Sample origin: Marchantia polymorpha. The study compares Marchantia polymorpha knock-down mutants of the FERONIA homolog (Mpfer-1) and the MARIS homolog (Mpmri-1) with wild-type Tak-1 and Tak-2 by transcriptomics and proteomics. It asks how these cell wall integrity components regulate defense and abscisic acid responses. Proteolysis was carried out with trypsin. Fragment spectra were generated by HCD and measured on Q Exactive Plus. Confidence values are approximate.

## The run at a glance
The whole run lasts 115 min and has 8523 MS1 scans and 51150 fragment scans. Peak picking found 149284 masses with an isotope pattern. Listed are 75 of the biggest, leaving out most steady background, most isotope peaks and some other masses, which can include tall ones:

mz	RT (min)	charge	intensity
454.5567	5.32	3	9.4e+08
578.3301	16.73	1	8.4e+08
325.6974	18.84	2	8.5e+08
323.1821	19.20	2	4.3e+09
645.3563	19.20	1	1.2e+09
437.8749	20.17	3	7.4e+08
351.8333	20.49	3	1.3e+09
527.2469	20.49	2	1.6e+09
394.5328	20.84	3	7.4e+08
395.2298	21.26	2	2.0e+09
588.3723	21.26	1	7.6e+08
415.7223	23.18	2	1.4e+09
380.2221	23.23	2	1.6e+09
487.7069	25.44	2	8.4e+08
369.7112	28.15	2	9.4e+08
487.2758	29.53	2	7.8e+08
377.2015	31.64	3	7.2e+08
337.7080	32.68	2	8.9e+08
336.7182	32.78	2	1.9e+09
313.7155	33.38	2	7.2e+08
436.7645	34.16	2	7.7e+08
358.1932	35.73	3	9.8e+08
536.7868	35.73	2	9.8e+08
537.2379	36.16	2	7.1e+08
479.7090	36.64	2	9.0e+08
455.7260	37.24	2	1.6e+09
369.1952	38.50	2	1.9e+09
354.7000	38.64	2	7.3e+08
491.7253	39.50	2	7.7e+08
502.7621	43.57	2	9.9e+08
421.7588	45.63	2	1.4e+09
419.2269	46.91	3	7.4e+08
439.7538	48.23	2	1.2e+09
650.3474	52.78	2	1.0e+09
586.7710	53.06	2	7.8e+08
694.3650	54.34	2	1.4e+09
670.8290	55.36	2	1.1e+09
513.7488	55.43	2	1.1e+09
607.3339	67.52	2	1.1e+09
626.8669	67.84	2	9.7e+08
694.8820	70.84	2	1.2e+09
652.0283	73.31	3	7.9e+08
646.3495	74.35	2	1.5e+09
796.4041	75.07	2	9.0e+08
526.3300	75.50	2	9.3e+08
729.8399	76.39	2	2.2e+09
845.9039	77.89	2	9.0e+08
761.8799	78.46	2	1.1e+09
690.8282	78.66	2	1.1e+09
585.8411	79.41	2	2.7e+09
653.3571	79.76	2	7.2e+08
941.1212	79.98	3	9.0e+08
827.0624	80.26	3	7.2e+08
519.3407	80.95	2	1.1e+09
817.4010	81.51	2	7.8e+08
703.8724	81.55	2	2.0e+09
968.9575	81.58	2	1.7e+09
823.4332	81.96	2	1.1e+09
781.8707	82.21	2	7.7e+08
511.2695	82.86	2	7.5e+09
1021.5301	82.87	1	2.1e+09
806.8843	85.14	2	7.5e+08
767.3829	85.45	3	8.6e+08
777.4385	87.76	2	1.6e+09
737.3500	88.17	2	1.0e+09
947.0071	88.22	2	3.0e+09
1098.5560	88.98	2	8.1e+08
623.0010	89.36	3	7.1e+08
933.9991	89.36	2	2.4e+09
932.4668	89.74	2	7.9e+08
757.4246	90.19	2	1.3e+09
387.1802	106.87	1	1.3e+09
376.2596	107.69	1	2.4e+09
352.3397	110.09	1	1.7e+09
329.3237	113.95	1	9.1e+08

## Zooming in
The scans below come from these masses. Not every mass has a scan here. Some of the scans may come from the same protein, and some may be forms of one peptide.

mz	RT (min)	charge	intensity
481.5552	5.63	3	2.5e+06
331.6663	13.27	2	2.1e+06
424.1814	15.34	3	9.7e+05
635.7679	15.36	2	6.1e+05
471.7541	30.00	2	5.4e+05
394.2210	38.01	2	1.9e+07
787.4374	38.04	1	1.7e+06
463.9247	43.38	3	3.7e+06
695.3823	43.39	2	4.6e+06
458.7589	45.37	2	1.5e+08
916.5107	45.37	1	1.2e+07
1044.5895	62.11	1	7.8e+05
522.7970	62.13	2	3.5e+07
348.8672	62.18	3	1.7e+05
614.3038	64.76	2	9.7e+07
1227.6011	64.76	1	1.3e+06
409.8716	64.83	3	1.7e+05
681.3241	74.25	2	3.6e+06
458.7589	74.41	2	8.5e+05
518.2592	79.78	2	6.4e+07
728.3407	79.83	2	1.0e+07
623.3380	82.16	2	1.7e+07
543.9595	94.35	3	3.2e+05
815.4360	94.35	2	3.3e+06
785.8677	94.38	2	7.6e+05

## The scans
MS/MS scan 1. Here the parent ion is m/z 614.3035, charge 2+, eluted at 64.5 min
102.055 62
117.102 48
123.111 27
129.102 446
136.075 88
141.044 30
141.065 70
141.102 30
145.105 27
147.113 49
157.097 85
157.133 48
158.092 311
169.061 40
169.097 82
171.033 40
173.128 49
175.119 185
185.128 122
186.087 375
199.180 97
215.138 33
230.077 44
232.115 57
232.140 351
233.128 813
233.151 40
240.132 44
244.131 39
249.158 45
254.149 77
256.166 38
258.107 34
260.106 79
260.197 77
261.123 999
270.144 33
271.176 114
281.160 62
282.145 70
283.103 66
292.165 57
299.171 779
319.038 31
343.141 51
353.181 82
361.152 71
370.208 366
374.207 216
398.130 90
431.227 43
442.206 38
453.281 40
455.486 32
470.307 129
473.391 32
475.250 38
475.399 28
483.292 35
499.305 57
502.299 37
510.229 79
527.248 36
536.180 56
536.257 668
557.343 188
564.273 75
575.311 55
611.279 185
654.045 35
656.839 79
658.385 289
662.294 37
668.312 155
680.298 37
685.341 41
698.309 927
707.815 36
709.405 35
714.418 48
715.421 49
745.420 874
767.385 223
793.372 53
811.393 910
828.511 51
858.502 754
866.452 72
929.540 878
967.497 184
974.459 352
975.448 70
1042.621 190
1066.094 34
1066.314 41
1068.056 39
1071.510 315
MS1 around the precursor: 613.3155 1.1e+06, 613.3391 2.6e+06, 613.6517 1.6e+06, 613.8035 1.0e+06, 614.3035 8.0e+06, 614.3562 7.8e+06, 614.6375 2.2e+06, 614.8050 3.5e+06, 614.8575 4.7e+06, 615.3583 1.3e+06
Hits:
1. GVPYISTYDGR (99%)
From: 40S ribosomal protein S4 (AXG93_2167s1280, A0A176W437)
Matched peaks: [(129.102, "a(2)"), (136.075, "immonium Y"), (157.097, "b(2)"), (158.092, "y(1)-NH3"), (175.119, "y(1)"), (232.140, "y(2)"), (254.149, "b(3)"), (374.207, "internal-PYI"), (510.229, "y(4)"), (527.248, "y(9)-H2O 2+"), (536.257, "y(9) 2+"), (611.279, "y(5)"), (680.298, "y(6)-H2O"), (698.309, "y(6)"), (811.393, "y(7)"), (974.459, "y(8)"), (1071.510, "y(9)")]
Likely interfering peptide: NALALSTSPVVR [z=2] - b(2) 186.087, b(3) 299.171, b(4) 370.208, y(4) 470.307, b(5) 483.292, y(5) 557.343, y(6) 658.385, y(7) 745.420, y(8) 858.502, y(9) 929.540, y(10) 1042.621

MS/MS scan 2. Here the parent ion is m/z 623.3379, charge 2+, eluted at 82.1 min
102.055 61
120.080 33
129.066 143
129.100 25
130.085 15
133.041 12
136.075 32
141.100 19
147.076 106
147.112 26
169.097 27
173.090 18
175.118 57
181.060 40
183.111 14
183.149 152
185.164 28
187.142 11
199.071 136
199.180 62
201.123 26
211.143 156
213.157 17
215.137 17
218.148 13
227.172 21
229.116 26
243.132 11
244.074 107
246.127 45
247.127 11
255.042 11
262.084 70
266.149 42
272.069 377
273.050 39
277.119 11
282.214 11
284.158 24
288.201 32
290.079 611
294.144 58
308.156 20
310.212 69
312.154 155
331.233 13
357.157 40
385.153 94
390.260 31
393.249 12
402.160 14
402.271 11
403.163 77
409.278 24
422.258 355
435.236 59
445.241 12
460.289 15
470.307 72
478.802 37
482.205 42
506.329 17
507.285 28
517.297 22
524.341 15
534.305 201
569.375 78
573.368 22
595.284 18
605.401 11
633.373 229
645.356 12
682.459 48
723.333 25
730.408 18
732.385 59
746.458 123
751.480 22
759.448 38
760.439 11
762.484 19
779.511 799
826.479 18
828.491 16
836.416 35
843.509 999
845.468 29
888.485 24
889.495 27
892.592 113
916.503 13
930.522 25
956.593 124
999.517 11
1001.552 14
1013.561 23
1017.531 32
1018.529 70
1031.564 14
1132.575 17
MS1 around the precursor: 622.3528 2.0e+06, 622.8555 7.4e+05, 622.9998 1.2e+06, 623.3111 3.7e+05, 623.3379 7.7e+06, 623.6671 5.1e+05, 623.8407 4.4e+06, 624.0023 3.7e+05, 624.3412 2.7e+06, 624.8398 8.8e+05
Hits:
1. EC[+57.0215]LPLVVM[+15.9949]LR (99%)
From: 40S ribosomal protein S4 (AXG93_2167s1280, A0A176W437)
Matched peaks: [(102.055, "a(1)"), (133.041, "immonium C(cam)"), (175.118, "y(1)"), (183.149, "internal-LP-CO"), (185.164, "internal-LV-CO"), (211.143, "internal-LP"), (213.157, "internal-LV"), (262.084, "a(2)"), (272.069, "b(2)-H2O"), (288.201, "y(2)"), (290.079, "b(2)"), (310.212, "internal-PLV"), (385.153, "b(3)-H2O"), (390.260, "y(7)-CH4SO 2+"), (403.163, "b(3)"), (409.278, "internal-PLVV"), (422.258, "y(7) 2+"), (435.236, "y(3)"), (470.307, "y(4)-CH4SO"), (478.802, "y(8) 2+"), (482.205, "b(4)-H2O"), (534.305, "y(4)"), (569.375, "y(5)-CH4SO"), (595.284, "b(5)-H2O"), (633.373, "y(5)"), (682.459, "y(6)-CH4SO"), (746.458, "y(6)"), (779.511, "y(7)-CH4SO"), (826.479, "y(7)-NH3"), (843.509, "y(7)"), (892.592, "y(8)-CH4SO"), (956.593, "y(8)")]

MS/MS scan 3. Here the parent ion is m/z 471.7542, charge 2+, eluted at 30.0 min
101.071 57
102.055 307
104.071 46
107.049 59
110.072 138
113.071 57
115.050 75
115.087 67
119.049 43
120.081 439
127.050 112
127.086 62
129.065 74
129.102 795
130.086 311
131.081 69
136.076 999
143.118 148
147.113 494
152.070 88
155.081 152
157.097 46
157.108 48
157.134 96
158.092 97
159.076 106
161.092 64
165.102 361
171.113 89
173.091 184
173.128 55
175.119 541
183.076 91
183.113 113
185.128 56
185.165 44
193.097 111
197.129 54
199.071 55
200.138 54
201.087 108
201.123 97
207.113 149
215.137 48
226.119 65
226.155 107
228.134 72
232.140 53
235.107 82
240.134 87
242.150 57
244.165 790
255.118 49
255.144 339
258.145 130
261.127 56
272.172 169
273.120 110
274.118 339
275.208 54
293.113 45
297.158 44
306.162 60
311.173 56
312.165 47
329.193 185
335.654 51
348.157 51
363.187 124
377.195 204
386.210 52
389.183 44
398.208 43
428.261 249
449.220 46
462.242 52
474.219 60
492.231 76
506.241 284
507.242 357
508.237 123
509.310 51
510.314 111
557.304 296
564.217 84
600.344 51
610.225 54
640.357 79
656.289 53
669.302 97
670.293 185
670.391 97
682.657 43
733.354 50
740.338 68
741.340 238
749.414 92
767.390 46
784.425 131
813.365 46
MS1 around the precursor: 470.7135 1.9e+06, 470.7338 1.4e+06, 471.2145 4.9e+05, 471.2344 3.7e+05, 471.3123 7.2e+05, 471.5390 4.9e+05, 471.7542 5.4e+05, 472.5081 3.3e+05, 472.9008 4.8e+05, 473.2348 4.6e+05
Hits:
1. ASNLEVGPR (99%)
From: protein-serine/threonine phosphatase (AXG93_2886s1260, A0A176WPF6)
Matched peaks: [(102.055, "immonium E"), (131.081, "a(2)"), (157.108, "y(1)-H2O"), (158.092, "y(1)-NH3"), (159.076, "b(2)"), (175.119, "y(1)"), (255.144, "y(2)-NH3"), (272.172, "y(2)"), (273.120, "b(3)"), (312.165, "y(3)-NH3"), (329.193, "y(3)"), (428.261, "y(4)"), (557.304, "y(5)"), (670.391, "y(6)"), (784.425, "y(7)")]
Likely interfering peptide: EAAYEAMR [z=2] - b(2) 201.087, y(3) 377.195, y(4) 506.241, y(5) 669.302, y(6) 740.338

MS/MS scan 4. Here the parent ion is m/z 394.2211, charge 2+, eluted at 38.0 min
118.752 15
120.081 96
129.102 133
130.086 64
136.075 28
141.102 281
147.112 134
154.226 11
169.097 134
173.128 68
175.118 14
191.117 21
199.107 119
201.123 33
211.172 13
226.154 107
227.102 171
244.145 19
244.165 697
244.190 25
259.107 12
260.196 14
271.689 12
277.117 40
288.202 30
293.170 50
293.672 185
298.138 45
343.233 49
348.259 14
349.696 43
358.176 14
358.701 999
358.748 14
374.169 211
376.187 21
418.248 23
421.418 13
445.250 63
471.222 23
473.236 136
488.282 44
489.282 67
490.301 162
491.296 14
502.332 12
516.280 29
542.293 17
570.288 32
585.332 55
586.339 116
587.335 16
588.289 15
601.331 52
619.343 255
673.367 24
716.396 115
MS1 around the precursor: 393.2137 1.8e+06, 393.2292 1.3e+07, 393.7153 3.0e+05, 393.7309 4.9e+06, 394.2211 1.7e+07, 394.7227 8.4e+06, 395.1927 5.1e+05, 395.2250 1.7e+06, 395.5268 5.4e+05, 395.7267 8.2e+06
Hits:
1. APEFVPK (99%)
From: HTH La-type RNA-binding domain-containing protein (Mp_4g22960, A0AAF6BCT5)
Matched peaks: [(120.081, "immonium F"), (129.102, "y(1)-H2O"), (130.086, "y(1)-NH3"), (141.102, "a(2)"), (147.112, "y(1)"), (169.097, "b(2)"), (199.107, "internal-PE-CO"), (226.154, "y(2)-H2O"), (227.102, "internal-PE"), (244.165, "y(2)"), (259.107, "internal-EF-H2O"), (277.117, "internal-EF"), (298.138, "b(3)"), (343.233, "y(3)"), (349.696, "y(6)-H2O 2+"), (358.176, "internal-EFV-H2O"), (358.701, "y(6) 2+"), (374.169, "internal-PEF"), (376.187, "internal-EFV"), (473.236, "internal-PEFV"), (490.301, "y(4)"), (570.288, "internal-PEFVP"), (601.331, "y(5)-H2O"), (619.343, "y(5)"), (716.396, "y(6)")]

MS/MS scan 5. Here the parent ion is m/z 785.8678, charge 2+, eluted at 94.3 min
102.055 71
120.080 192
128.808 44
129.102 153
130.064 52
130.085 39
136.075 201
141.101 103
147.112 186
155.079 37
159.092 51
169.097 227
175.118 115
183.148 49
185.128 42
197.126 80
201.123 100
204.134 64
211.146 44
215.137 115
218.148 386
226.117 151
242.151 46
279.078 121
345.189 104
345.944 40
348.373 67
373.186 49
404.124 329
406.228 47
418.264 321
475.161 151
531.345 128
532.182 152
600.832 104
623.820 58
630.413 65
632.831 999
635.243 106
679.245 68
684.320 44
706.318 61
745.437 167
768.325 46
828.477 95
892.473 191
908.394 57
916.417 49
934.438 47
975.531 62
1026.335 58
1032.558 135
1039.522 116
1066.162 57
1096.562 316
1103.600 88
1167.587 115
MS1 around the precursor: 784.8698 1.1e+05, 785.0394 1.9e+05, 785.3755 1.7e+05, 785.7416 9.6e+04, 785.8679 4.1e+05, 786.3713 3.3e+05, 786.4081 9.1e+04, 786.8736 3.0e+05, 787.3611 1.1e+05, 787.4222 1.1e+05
Hits:
1. C[+39.9949]YPAGFM[+15.9949]DVISIAK (75%)
From: 40S ribosomal protein S4 (AXG93_2167s1280, A0A176W437), if the peptide is right
Matched peaks: [(120.080, "immonium F"), (129.102, "y(1)-H2O"), (130.085, "y(1)-NH3"), (136.075, "immonium Y"), (141.101, "internal-PA-CO"), (147.112, "y(1)"), (169.097, "internal-PA"), (185.128, "internal-IA"), (201.123, "y(2)-NH3"), (218.148, "y(2)"), (226.117, "internal-PAG"), (279.078, "a(2)"), (373.186, "internal-PAGF"), (404.124, "b(3)"), (418.264, "y(4)"), (475.161, "b(4)"), (531.345, "y(5)"), (532.182, "b(5)"), (600.832, "y(12)-CH4SO 2+"), (623.820, "y(12)-H2O 2+"), (630.413, "y(6)"), (632.831, "y(12) 2+"), (635.243, "internal-PAGFM[+15.9949]D"), (679.245, "b(6)"), (745.437, "y(7)"), (828.477, "y(8)-CH4SO"), (892.473, "y(8)"), (1032.558, "y(10)-CH4SO"), (1096.562, "y(10)"), (1103.600, "y(11)-CH4SO"), (1167.587, "y(11)")]

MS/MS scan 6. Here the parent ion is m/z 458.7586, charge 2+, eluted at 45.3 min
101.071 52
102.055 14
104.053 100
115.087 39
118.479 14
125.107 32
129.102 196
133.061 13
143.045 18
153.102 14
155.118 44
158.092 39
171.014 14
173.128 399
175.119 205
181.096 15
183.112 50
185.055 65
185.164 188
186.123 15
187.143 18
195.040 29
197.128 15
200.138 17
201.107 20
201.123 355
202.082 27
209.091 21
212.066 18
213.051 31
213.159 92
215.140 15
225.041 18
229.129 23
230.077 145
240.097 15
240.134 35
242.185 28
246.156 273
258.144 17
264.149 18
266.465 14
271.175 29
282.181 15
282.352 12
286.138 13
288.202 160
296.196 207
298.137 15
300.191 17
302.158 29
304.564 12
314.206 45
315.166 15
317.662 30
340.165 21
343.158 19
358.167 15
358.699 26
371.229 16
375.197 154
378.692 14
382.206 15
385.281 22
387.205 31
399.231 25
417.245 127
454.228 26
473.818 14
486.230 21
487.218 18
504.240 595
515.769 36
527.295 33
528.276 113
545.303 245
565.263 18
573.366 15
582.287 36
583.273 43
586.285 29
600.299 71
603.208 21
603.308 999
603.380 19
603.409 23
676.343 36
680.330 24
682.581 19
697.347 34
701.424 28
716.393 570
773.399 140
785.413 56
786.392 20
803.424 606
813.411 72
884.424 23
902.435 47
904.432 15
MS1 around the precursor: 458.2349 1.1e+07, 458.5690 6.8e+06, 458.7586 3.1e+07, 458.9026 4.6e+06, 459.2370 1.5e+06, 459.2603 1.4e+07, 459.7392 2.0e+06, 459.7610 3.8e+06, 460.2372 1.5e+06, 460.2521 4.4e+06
Hits:
1. LSIVEEAR (99%)
From: 40S ribosomal protein S4 (AXG93_2167s1280, A0A176W437)
Matched peaks: [(102.055, "immonium E"), (158.092, "y(1)-NH3"), (173.128, "a(2)"), (175.119, "y(1)"), (183.112, "b(2)-H2O"), (185.164, "internal-IV-CO"), (201.123, "b(2)"), (213.159, "internal-IV"), (229.129, "y(2)-NH3"), (246.156, "y(2)"), (282.181, "internal-SIV-H2O"), (296.196, "b(3)-H2O"), (300.191, "internal-SIV"), (302.158, "y(5) 2+"), (314.206, "b(3)"), (358.167, "y(3)-NH3"), (358.699, "y(6) 2+"), (375.197, "y(3)"), (486.230, "y(4)-H2O"), (487.218, "y(4)-NH3"), (504.240, "y(4)"), (586.285, "y(5)-NH3"), (603.308, "y(5)"), (716.393, "y(6)"), (785.413, "y(7)-H2O"), (786.392, "y(7)-NH3"), (803.424, "y(7)")]
Likely interfering peptide: DNIKEPMQEIR [z=3] - b(2) 230.077, y(2) 288.202, b(3) 343.158, y(3) 417.245, y(4) 545.303, b(5) 600.299, y(5) 676.343, b(6) 697.347, y(6) 773.399, y(7) 902.435

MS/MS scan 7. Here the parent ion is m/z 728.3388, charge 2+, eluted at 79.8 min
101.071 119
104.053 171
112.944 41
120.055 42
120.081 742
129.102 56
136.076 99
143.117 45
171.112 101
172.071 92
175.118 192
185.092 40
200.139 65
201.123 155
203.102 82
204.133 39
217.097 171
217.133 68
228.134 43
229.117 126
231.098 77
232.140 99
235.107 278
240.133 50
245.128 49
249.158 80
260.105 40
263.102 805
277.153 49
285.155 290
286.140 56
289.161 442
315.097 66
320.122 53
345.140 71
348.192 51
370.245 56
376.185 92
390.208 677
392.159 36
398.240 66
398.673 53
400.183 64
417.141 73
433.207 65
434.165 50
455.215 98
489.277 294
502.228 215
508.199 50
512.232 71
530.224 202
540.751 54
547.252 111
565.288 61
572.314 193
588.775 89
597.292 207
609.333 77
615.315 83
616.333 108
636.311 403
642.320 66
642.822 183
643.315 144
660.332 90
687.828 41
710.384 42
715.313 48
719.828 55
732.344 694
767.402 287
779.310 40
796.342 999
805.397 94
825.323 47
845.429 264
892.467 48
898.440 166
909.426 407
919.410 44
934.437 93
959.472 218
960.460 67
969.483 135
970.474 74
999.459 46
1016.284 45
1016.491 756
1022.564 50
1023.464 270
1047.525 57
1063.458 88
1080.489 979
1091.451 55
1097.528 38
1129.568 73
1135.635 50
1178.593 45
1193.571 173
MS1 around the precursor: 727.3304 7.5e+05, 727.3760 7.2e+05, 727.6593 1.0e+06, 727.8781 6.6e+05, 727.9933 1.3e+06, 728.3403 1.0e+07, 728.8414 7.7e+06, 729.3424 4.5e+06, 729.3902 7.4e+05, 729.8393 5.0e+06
Hits:
1. FDIGNLC[+57.0215]M[+15.9949]VTGGR (99%)
From: 40S ribosomal protein S4 (AXG93_2167s1280, A0A176W437)
Matched peaks: [(104.053, "immonium M"), (120.081, "immonium F"), (143.117, "internal-IG-CO"), (171.112, "internal-IG"), (172.071, "internal-GN"), (175.118, "y(1)"), (200.139, "internal-NL-CO"), (201.123, "internal-VT"), (228.134, "internal-NL"), (229.117, "internal-DI"), (232.140, "y(2)"), (235.107, "a(2)"), (263.102, "b(2)"), (285.155, "internal-IGN"), (286.140, "internal-DIG"), (289.161, "y(3)"), (348.192, "a(3)"), (376.185, "b(3)"), (390.208, "y(4)"), (398.240, "internal-IGNL"), (398.673, "y(7) 2+"), (400.183, "internal-DIGN"), (433.207, "b(4)"), (455.215, "y(8) 2+"), (489.277, "y(5)"), (530.224, "b(5)-NH3"), (540.751, "y(10) 2+"), (547.252, "b(5)"), (565.288, "y(11)-CH4SO 2+"), (572.314, "y(6)-CH4SO"), (588.775, "y(11)-NH3 2+"), (597.292, "y(11) 2+"), (636.311, "y(6)"), (642.320, "b(6)-H2O"), (660.332, "b(6)"), (719.828, "p-NH3 2+"), (732.344, "y(7)-CH4SO"), (779.310, "y(7)-NH3"), (796.342, "y(7)"), (845.429, "y(8)-CH4SO"), (909.426, "y(8)"), (959.472, "y(9)-CH4SO"), (1016.491, "y(10)-CH4SO"), (1023.464, "y(9)"), (1063.458, "y(10)-NH3"), (1080.489, "y(10)"), (1129.568, "y(11)-CH4SO"), (1193.571, "y(11)")]

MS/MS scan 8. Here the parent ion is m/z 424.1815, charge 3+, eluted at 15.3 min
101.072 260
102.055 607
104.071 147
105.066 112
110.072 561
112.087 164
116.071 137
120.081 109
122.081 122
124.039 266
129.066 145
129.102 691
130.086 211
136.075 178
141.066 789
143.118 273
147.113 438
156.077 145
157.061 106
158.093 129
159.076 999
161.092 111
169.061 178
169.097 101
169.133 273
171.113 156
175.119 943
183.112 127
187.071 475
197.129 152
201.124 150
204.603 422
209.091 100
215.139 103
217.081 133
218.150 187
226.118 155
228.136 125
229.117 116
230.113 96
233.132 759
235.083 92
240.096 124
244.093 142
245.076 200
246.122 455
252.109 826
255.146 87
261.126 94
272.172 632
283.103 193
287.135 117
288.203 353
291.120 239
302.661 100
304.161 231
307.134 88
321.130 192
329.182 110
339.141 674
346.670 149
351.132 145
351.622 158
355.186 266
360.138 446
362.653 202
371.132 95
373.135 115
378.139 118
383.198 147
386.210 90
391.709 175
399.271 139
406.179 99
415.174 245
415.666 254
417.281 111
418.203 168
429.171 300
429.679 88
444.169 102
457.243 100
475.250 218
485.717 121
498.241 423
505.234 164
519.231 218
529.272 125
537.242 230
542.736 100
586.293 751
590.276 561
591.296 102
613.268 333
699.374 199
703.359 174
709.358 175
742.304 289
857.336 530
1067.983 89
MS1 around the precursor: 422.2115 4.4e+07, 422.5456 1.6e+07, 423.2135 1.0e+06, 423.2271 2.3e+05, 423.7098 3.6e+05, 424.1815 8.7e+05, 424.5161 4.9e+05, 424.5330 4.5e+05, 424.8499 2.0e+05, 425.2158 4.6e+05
Hits:
1. GEGGLDEDGHER (99%)
From: protein-serine/threonine phosphatase (AXG93_2886s1260, A0A176WPF6)
Matched peaks: [(102.055, "immonium E"), (110.072, "immonium H"), (112.087, "immonium R-NH3"), (158.093, "y(1)-NH3"), (159.076, "a(2)"), (169.061, "b(2)-H2O"), (175.119, "y(1)"), (187.071, "b(2)"), (228.136, "internal-GGL"), (244.093, "b(3)"), (283.103, "b(4)-H2O"), (287.135, "y(2)-NH3"), (304.161, "y(2)"), (307.134, "y(5) 2+"), (362.653, "y(6)-H2O 2+"), (429.171, "y(7) 2+"), (485.717, "y(8) 2+"), (498.241, "y(4)"), (542.736, "y(10) 2+"), (613.268, "y(5)"), (742.304, "y(6)"), (857.336, "y(7)")]

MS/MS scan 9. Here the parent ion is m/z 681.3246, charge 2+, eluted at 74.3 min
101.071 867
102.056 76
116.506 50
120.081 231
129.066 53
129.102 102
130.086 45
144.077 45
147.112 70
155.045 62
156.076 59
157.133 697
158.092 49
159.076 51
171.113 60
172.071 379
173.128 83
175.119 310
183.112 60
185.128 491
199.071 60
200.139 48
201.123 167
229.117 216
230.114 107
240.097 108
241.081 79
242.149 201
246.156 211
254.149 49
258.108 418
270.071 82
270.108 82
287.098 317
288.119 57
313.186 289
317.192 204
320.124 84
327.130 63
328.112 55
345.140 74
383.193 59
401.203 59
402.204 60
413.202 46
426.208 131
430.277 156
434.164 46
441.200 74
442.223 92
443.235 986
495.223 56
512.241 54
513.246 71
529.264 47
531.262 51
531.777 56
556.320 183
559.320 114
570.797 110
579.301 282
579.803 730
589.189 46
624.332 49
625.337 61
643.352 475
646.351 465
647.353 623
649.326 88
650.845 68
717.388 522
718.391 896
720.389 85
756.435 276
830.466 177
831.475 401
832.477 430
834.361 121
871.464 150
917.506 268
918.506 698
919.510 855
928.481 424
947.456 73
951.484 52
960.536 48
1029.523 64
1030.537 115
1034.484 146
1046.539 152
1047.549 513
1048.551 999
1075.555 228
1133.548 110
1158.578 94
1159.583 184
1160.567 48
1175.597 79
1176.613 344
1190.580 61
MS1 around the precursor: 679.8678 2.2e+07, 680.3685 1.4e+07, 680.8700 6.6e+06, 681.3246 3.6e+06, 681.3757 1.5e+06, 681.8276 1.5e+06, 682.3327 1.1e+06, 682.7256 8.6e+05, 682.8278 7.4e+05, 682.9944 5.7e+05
Hits:
1. NGDFGDLSLPGNR (99%)
From: Synergin gamma C-terminal domain-containing protein (Mp_4g10430, A0AAF6B8G2)
Matched peaks: [(120.081, "immonium F"), (144.077, "a(2)"), (155.045, "b(2)-NH3"), (158.092, "y(1)-NH3"), (172.071, "b(2)"), (175.119, "y(1)"), (270.071, "b(3)-NH3"), (287.098, "b(3)"), (320.124, "internal-GDF"), (426.208, "y(4)-NH3"), (434.164, "b(4)"), (443.235, "y(4)"), (556.320, "y(5)"), (589.189, "b(6)-NH3"), (625.337, "y(6)-H2O"), (643.352, "y(6)"), (756.435, "y(7)"), (871.464, "y(8)"), (928.481, "y(9)"), (1075.555, "y(10)"), (1190.580, "y(11)")]
Likely interfering peptide: ALQESLASELAAR [z=2] - b(2) 185.128, y(2) 246.156, b(3) 313.186, y(3) 317.192, y(4) 430.277, b(5) 529.264, y(5) 559.320, y(6) 646.351, y(7) 717.388, y(8) 830.466, y(9) 917.506

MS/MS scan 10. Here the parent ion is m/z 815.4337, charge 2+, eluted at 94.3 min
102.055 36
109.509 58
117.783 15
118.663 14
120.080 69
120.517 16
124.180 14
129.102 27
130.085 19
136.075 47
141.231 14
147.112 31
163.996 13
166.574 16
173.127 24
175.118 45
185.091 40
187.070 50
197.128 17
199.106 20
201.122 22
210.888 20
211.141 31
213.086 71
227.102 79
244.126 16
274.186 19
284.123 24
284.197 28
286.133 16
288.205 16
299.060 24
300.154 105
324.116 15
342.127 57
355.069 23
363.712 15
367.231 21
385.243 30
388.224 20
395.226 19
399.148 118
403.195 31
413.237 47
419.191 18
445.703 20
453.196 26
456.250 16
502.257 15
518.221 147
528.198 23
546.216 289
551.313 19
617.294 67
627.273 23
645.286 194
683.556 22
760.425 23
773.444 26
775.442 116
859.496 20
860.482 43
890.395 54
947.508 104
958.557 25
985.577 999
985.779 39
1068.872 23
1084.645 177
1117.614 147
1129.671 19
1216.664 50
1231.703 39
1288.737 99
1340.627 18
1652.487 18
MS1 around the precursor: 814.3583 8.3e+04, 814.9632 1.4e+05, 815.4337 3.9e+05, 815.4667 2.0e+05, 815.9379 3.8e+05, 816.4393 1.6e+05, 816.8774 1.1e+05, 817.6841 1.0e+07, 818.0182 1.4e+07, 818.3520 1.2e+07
Hits:
1. DPEGFVPIPVVASFR (99%)
From: HTH La-type RNA-binding domain-containing protein (Mp_4g22960, A0AAF6BCT5)
Matched peaks: [(102.055, "immonium E"), (120.080, "immonium F"), (175.118, "y(1)"), (185.091, "a(2)"), (187.070, "internal-EG"), (197.128, "internal-VP"), (199.106, "internal-PE-CO"), (211.141, "internal-PI"), (213.086, "b(2)"), (227.102, "internal-PE"), (284.123, "internal-PEG"), (324.116, "b(3)-H2O"), (342.127, "b(3)"), (367.231, "internal-PVVA"), (388.224, "y(7) 2+"), (399.148, "b(4)"), (518.221, "a(5)"), (546.216, "b(5)"), (627.273, "b(6)-H2O"), (645.286, "b(6)"), (775.442, "y(7)"), (985.577, "y(9)"), (1084.645, "y(10)"), (1231.703, "y(11)"), (1288.737, "y(12)")]

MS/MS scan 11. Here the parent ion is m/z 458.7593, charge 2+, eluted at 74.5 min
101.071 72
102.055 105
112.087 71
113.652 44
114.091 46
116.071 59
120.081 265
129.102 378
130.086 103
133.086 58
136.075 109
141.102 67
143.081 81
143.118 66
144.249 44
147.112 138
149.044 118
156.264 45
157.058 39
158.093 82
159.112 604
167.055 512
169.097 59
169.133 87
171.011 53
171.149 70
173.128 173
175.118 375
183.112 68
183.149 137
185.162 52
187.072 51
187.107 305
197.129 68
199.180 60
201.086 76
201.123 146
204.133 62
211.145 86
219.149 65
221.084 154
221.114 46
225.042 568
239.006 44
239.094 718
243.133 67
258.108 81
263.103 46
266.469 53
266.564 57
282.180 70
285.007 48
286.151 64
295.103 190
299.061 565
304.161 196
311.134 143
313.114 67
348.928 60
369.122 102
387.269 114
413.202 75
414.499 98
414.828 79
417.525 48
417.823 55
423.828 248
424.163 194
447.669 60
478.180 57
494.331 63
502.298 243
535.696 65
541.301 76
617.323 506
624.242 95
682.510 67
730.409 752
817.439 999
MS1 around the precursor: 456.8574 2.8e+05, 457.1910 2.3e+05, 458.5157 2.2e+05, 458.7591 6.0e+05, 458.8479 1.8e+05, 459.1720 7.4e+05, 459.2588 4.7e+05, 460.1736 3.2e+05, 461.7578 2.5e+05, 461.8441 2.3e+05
Hits:
1. VSLDDLVR (99%)
From: protein-serine/threonine phosphatase (AXG93_2886s1260, A0A176WPF6)
Matched peaks: [(112.087, "immonium R-NH3"), (158.093, "y(1)-NH3"), (159.112, "a(2)"), (169.097, "b(2)-H2O"), (175.118, "y(1)"), (187.107, "b(2)"), (282.180, "b(3)-H2O"), (387.269, "y(3)"), (502.298, "y(4)"), (617.323, "y(5)"), (730.409, "y(6)"), (817.439, "y(7)")]

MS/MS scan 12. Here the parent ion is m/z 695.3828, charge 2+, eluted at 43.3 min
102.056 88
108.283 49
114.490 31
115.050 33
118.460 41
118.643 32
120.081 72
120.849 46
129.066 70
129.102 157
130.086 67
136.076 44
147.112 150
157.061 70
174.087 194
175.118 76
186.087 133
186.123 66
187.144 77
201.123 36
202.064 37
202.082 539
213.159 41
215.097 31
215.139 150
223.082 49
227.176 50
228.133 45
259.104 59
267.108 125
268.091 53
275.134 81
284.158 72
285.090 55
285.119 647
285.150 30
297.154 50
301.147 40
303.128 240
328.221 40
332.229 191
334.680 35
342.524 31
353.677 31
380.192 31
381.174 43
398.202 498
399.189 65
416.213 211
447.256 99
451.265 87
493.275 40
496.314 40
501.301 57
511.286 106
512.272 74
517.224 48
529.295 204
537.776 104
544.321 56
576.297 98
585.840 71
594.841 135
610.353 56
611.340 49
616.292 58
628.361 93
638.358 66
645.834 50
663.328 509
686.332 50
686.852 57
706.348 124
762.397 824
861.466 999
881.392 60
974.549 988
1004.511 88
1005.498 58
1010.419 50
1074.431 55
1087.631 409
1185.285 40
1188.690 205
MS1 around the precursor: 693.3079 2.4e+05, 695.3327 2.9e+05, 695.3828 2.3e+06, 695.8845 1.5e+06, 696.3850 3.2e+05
Hits:
1. NSTLLVVSEDGKK (99%)
From: HTH La-type RNA-binding domain-containing protein (Mp_4g22960, A0AAF6BCT5)
Matched peaks: [(102.056, "immonium E"), (129.102, "y(1)-H2O"), (130.086, "y(1)-NH3"), (147.112, "y(1)"), (174.087, "a(2)"), (186.123, "internal-GK"), (187.144, "internal-TL-CO"), (202.082, "b(2)"), (213.159, "internal-LV"), (215.139, "internal-TL"), (227.176, "internal-LL"), (275.134, "a(3)"), (285.119, "b(3)-H2O"), (303.128, "b(3)"), (328.221, "internal-TLL"), (332.229, "y(3)"), (398.202, "b(4)-H2O"), (399.189, "b(4)-NH3"), (416.213, "b(4)"), (447.256, "y(4)"), (501.301, "a(5)"), (511.286, "b(5)-H2O"), (512.272, "b(5)-NH3"), (529.295, "b(5)"), (544.321, "y(10) 2+"), (576.297, "y(5)"), (585.840, "y(11)-H2O 2+"), (594.841, "y(11) 2+"), (610.353, "b(6)-H2O"), (611.340, "b(6)-NH3"), (628.361, "b(6)"), (638.358, "y(12) 2+"), (663.328, "y(6)"), (762.397, "y(7)"), (861.466, "y(8)"), (974.549, "y(9)"), (1087.631, "y(10)"), (1188.690, "y(11)")]

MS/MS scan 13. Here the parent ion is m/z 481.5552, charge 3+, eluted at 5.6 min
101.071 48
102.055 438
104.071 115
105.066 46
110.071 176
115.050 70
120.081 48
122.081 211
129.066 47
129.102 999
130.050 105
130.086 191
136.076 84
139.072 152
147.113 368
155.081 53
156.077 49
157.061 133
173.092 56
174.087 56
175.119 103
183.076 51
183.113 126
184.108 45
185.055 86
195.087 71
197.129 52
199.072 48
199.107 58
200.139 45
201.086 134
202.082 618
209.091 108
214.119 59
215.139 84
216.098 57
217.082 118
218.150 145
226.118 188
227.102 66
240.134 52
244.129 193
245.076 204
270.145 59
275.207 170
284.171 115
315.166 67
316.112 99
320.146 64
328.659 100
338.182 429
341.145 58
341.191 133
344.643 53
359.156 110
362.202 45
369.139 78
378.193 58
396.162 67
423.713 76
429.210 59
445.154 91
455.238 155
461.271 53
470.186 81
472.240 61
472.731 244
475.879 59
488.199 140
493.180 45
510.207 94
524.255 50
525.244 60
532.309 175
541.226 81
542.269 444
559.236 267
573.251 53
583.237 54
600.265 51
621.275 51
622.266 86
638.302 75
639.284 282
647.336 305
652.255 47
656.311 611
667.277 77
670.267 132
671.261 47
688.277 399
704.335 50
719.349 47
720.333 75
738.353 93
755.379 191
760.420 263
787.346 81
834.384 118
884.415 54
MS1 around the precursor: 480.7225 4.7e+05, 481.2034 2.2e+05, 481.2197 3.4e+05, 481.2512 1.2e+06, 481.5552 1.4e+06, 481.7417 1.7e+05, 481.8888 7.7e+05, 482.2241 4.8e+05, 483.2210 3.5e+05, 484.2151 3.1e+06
Hits:
1. DKDEAEVNSNGHK (99%)
From: Myosin motor domain-containing protein (Mp_3g23480, A0AAF6B3Z5)
Matched peaks: [(102.055, "immonium E"), (110.071, "immonium H"), (129.102, "y(1)-H2O"), (130.086, "y(1)-NH3"), (147.113, "y(1)"), (226.118, "b(2)-H2O"), (227.102, "b(2)-NH3"), (244.129, "b(2)"), (284.171, "y(2)"), (316.112, "internal-DEA"), (320.146, "y(6)-NH3 2+"), (328.659, "y(6) 2+"), (341.145, "b(3)-H2O"), (341.191, "y(3)"), (344.643, "b(6) 2+"), (359.156, "b(3)"), (378.193, "y(7) 2+"), (396.162, "internal-SNGH"), (445.154, "internal-DEAE"), (455.238, "y(4)"), (470.186, "b(4)-H2O"), (475.879, "p-NH3 3+"), (488.199, "b(4)"), (524.255, "y(5)-H2O"), (525.244, "y(5)-NH3"), (541.226, "b(5)-H2O"), (542.269, "y(5)"), (559.236, "b(5)"), (600.265, "y(11) 2+"), (638.302, "y(6)-H2O"), (639.284, "y(6)-NH3"), (656.311, "y(6)"), (670.267, "b(6)-H2O"), (688.277, "b(6)"), (738.353, "y(7)-NH3"), (755.379, "y(7)"), (787.346, "b(7)"), (884.415, "y(8)")]

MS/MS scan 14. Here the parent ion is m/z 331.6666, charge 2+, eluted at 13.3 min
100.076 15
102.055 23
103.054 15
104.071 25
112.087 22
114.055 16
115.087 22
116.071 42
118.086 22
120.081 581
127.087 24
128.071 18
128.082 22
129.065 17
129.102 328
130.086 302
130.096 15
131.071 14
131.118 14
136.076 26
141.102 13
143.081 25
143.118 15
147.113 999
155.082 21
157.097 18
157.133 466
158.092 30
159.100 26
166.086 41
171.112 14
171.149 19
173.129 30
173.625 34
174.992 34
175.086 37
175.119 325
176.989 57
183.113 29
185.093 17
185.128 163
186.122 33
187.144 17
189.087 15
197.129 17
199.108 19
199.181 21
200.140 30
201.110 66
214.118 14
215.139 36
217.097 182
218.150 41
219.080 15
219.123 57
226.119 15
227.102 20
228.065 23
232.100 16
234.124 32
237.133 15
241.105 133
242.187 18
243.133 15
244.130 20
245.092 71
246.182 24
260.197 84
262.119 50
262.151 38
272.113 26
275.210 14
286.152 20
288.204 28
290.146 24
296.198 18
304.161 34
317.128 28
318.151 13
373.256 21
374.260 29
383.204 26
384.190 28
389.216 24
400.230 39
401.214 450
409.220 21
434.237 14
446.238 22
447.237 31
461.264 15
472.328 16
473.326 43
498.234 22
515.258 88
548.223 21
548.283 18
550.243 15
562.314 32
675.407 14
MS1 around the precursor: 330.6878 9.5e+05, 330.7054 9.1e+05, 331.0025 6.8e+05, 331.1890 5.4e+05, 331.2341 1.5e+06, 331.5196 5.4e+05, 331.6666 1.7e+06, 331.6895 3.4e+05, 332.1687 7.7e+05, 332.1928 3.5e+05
Hits: unassigned

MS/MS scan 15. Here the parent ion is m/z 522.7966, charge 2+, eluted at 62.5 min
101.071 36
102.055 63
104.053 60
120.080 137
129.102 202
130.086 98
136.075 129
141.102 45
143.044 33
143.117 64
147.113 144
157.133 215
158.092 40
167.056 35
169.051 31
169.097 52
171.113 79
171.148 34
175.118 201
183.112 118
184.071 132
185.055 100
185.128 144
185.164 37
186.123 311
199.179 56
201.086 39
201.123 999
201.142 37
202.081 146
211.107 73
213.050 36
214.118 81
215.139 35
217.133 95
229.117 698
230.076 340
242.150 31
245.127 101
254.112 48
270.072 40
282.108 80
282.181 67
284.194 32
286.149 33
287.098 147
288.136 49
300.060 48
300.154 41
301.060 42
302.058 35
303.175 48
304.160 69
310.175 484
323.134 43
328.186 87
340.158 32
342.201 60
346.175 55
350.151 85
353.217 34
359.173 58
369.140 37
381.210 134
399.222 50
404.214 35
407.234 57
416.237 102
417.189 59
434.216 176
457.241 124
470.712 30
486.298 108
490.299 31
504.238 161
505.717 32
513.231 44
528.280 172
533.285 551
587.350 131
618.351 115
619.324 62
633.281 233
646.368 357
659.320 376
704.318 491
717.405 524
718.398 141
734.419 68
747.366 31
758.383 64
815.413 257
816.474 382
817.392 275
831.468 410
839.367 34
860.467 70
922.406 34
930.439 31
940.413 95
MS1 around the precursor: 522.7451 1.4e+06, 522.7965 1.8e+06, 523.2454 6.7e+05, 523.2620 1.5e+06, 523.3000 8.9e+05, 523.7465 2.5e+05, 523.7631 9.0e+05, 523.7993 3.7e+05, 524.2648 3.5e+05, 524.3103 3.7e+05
Hits:
1. EVVAIVMQR (99%)
From: 40S ribosomal protein S4 (AXG93_2167s1280, A0A176W437)
Matched peaks: [(101.071, "immonium Q"), (102.055, "a(1)"), (104.053, "immonium M"), (158.092, "y(1)-NH3"), (175.118, "y(1)"), (201.123, "a(2)"), (211.107, "b(2)-H2O"), (229.117, "b(2)"), (284.194, "internal-VAI"), (286.149, "y(2)-NH3"), (303.175, "y(2)"), (310.175, "b(3)-H2O"), (328.186, "b(3)"), (359.173, "internal-VMQ"), (381.210, "b(4)-H2O"), (399.222, "b(4)"), (417.189, "y(3)-NH3"), (434.216, "y(3)"), (533.285, "y(4)"), (646.368, "y(5)"), (717.405, "y(6)"), (816.474, "y(7)")]
Likely interfering peptide: DLLAEAEER [z=2] - y(2) 304.160, b(3) 342.201, y(4) 504.238, y(5) 633.281, y(6) 704.318

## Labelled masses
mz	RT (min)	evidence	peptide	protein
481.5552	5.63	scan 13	DKDEAEVNSNGHK	Myosin motor domain-containing protein (A0AAF6B3Z5)
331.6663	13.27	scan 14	not assigned	-
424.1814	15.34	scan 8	GEGGLDEDGHER	protein-serine/threonine phosphatase (A0A176WPF6)
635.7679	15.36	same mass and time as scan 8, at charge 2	GEGGLDEDGHER	protein-serine/threonine phosphatase (A0A176WPF6)
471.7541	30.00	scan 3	ASNLEVGPR	protein-serine/threonine phosphatase (A0A176WPF6)
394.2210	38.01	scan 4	APEFVPK	HTH La-type RNA-binding domain-containing protein (A0AAF6BCT5)
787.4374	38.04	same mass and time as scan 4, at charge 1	APEFVPK	HTH La-type RNA-binding domain-containing protein (A0AAF6BCT5)
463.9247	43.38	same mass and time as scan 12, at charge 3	NSTLLVVSEDGKK	HTH La-type RNA-binding domain-containing protein (A0AAF6BCT5)
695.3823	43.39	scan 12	NSTLLVVSEDGKK	HTH La-type RNA-binding domain-containing protein (A0AAF6BCT5)
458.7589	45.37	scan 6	LSIVEEAR	40S ribosomal protein S4 (A0A176W437)
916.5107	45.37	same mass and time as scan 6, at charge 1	LSIVEEAR	40S ribosomal protein S4 (A0A176W437)
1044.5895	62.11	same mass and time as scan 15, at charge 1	EVVAIVMQR	40S ribosomal protein S4 (A0A176W437)
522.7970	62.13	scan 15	EVVAIVMQR	40S ribosomal protein S4 (A0A176W437)
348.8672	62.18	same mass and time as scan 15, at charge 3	EVVAIVMQR	40S ribosomal protein S4 (A0A176W437)
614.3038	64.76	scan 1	GVPYISTYDGR	40S ribosomal protein S4 (A0A176W437)
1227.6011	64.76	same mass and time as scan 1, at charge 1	GVPYISTYDGR	40S ribosomal protein S4 (A0A176W437)
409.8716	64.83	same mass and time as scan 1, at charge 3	GVPYISTYDGR	40S ribosomal protein S4 (A0A176W437)
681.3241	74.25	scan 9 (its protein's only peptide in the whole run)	NGDFGDLSLPGNR	Synergin gamma C-terminal domain-containing protein (A0AAF6B8G2) (rests on one peptide)
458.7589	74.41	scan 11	VSLDDLVR	protein-serine/threonine phosphatase (A0A176WPF6)
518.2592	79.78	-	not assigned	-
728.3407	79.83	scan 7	FDIGNLC[+57.0215]M[+15.9949]VTGGR	40S ribosomal protein S4 (A0A176W437)
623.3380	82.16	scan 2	EC[+57.0215]LPLVVM[+15.9949]LR	40S ribosomal protein S4 (A0A176W437)
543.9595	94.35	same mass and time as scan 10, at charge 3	DPEGFVPIPVVASFR	HTH La-type RNA-binding domain-containing protein (A0AAF6BCT5)
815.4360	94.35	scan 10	DPEGFVPIPVVASFR	HTH La-type RNA-binding domain-containing protein (A0AAF6BCT5)
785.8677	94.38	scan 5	C[+39.9949]YPAGFM[+15.9949]DVISIAK (uncertain)	40S ribosomal protein S4 (A0A176W437), if the peptide is right

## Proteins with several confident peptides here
- Scans 1, 2, 6, 7 and 15: 5 peptides of 40S ribosomal protein S4 (AXG93_2167s1280, A0A176W437). These scans cover residues 40-49, 60-68, 135-145, 175-187 and 246-253 of its 263 residues. Scan 5 may belong here too.
- Scans 3, 8 and 11: 3 peptides of protein-serine/threonine phosphatase (AXG93_2886s1260, A0A176WPF6). These scans cover residues 69-76, 97-108 and 1206-1214 of its 1584 residues.
- Scans 4, 10 and 12: 3 peptides of HTH La-type RNA-binding domain-containing protein (Mp_4g22960, A0AAF6BCT5). These scans cover residues 92-98, 229-243 and 261-273 of its 531 residues.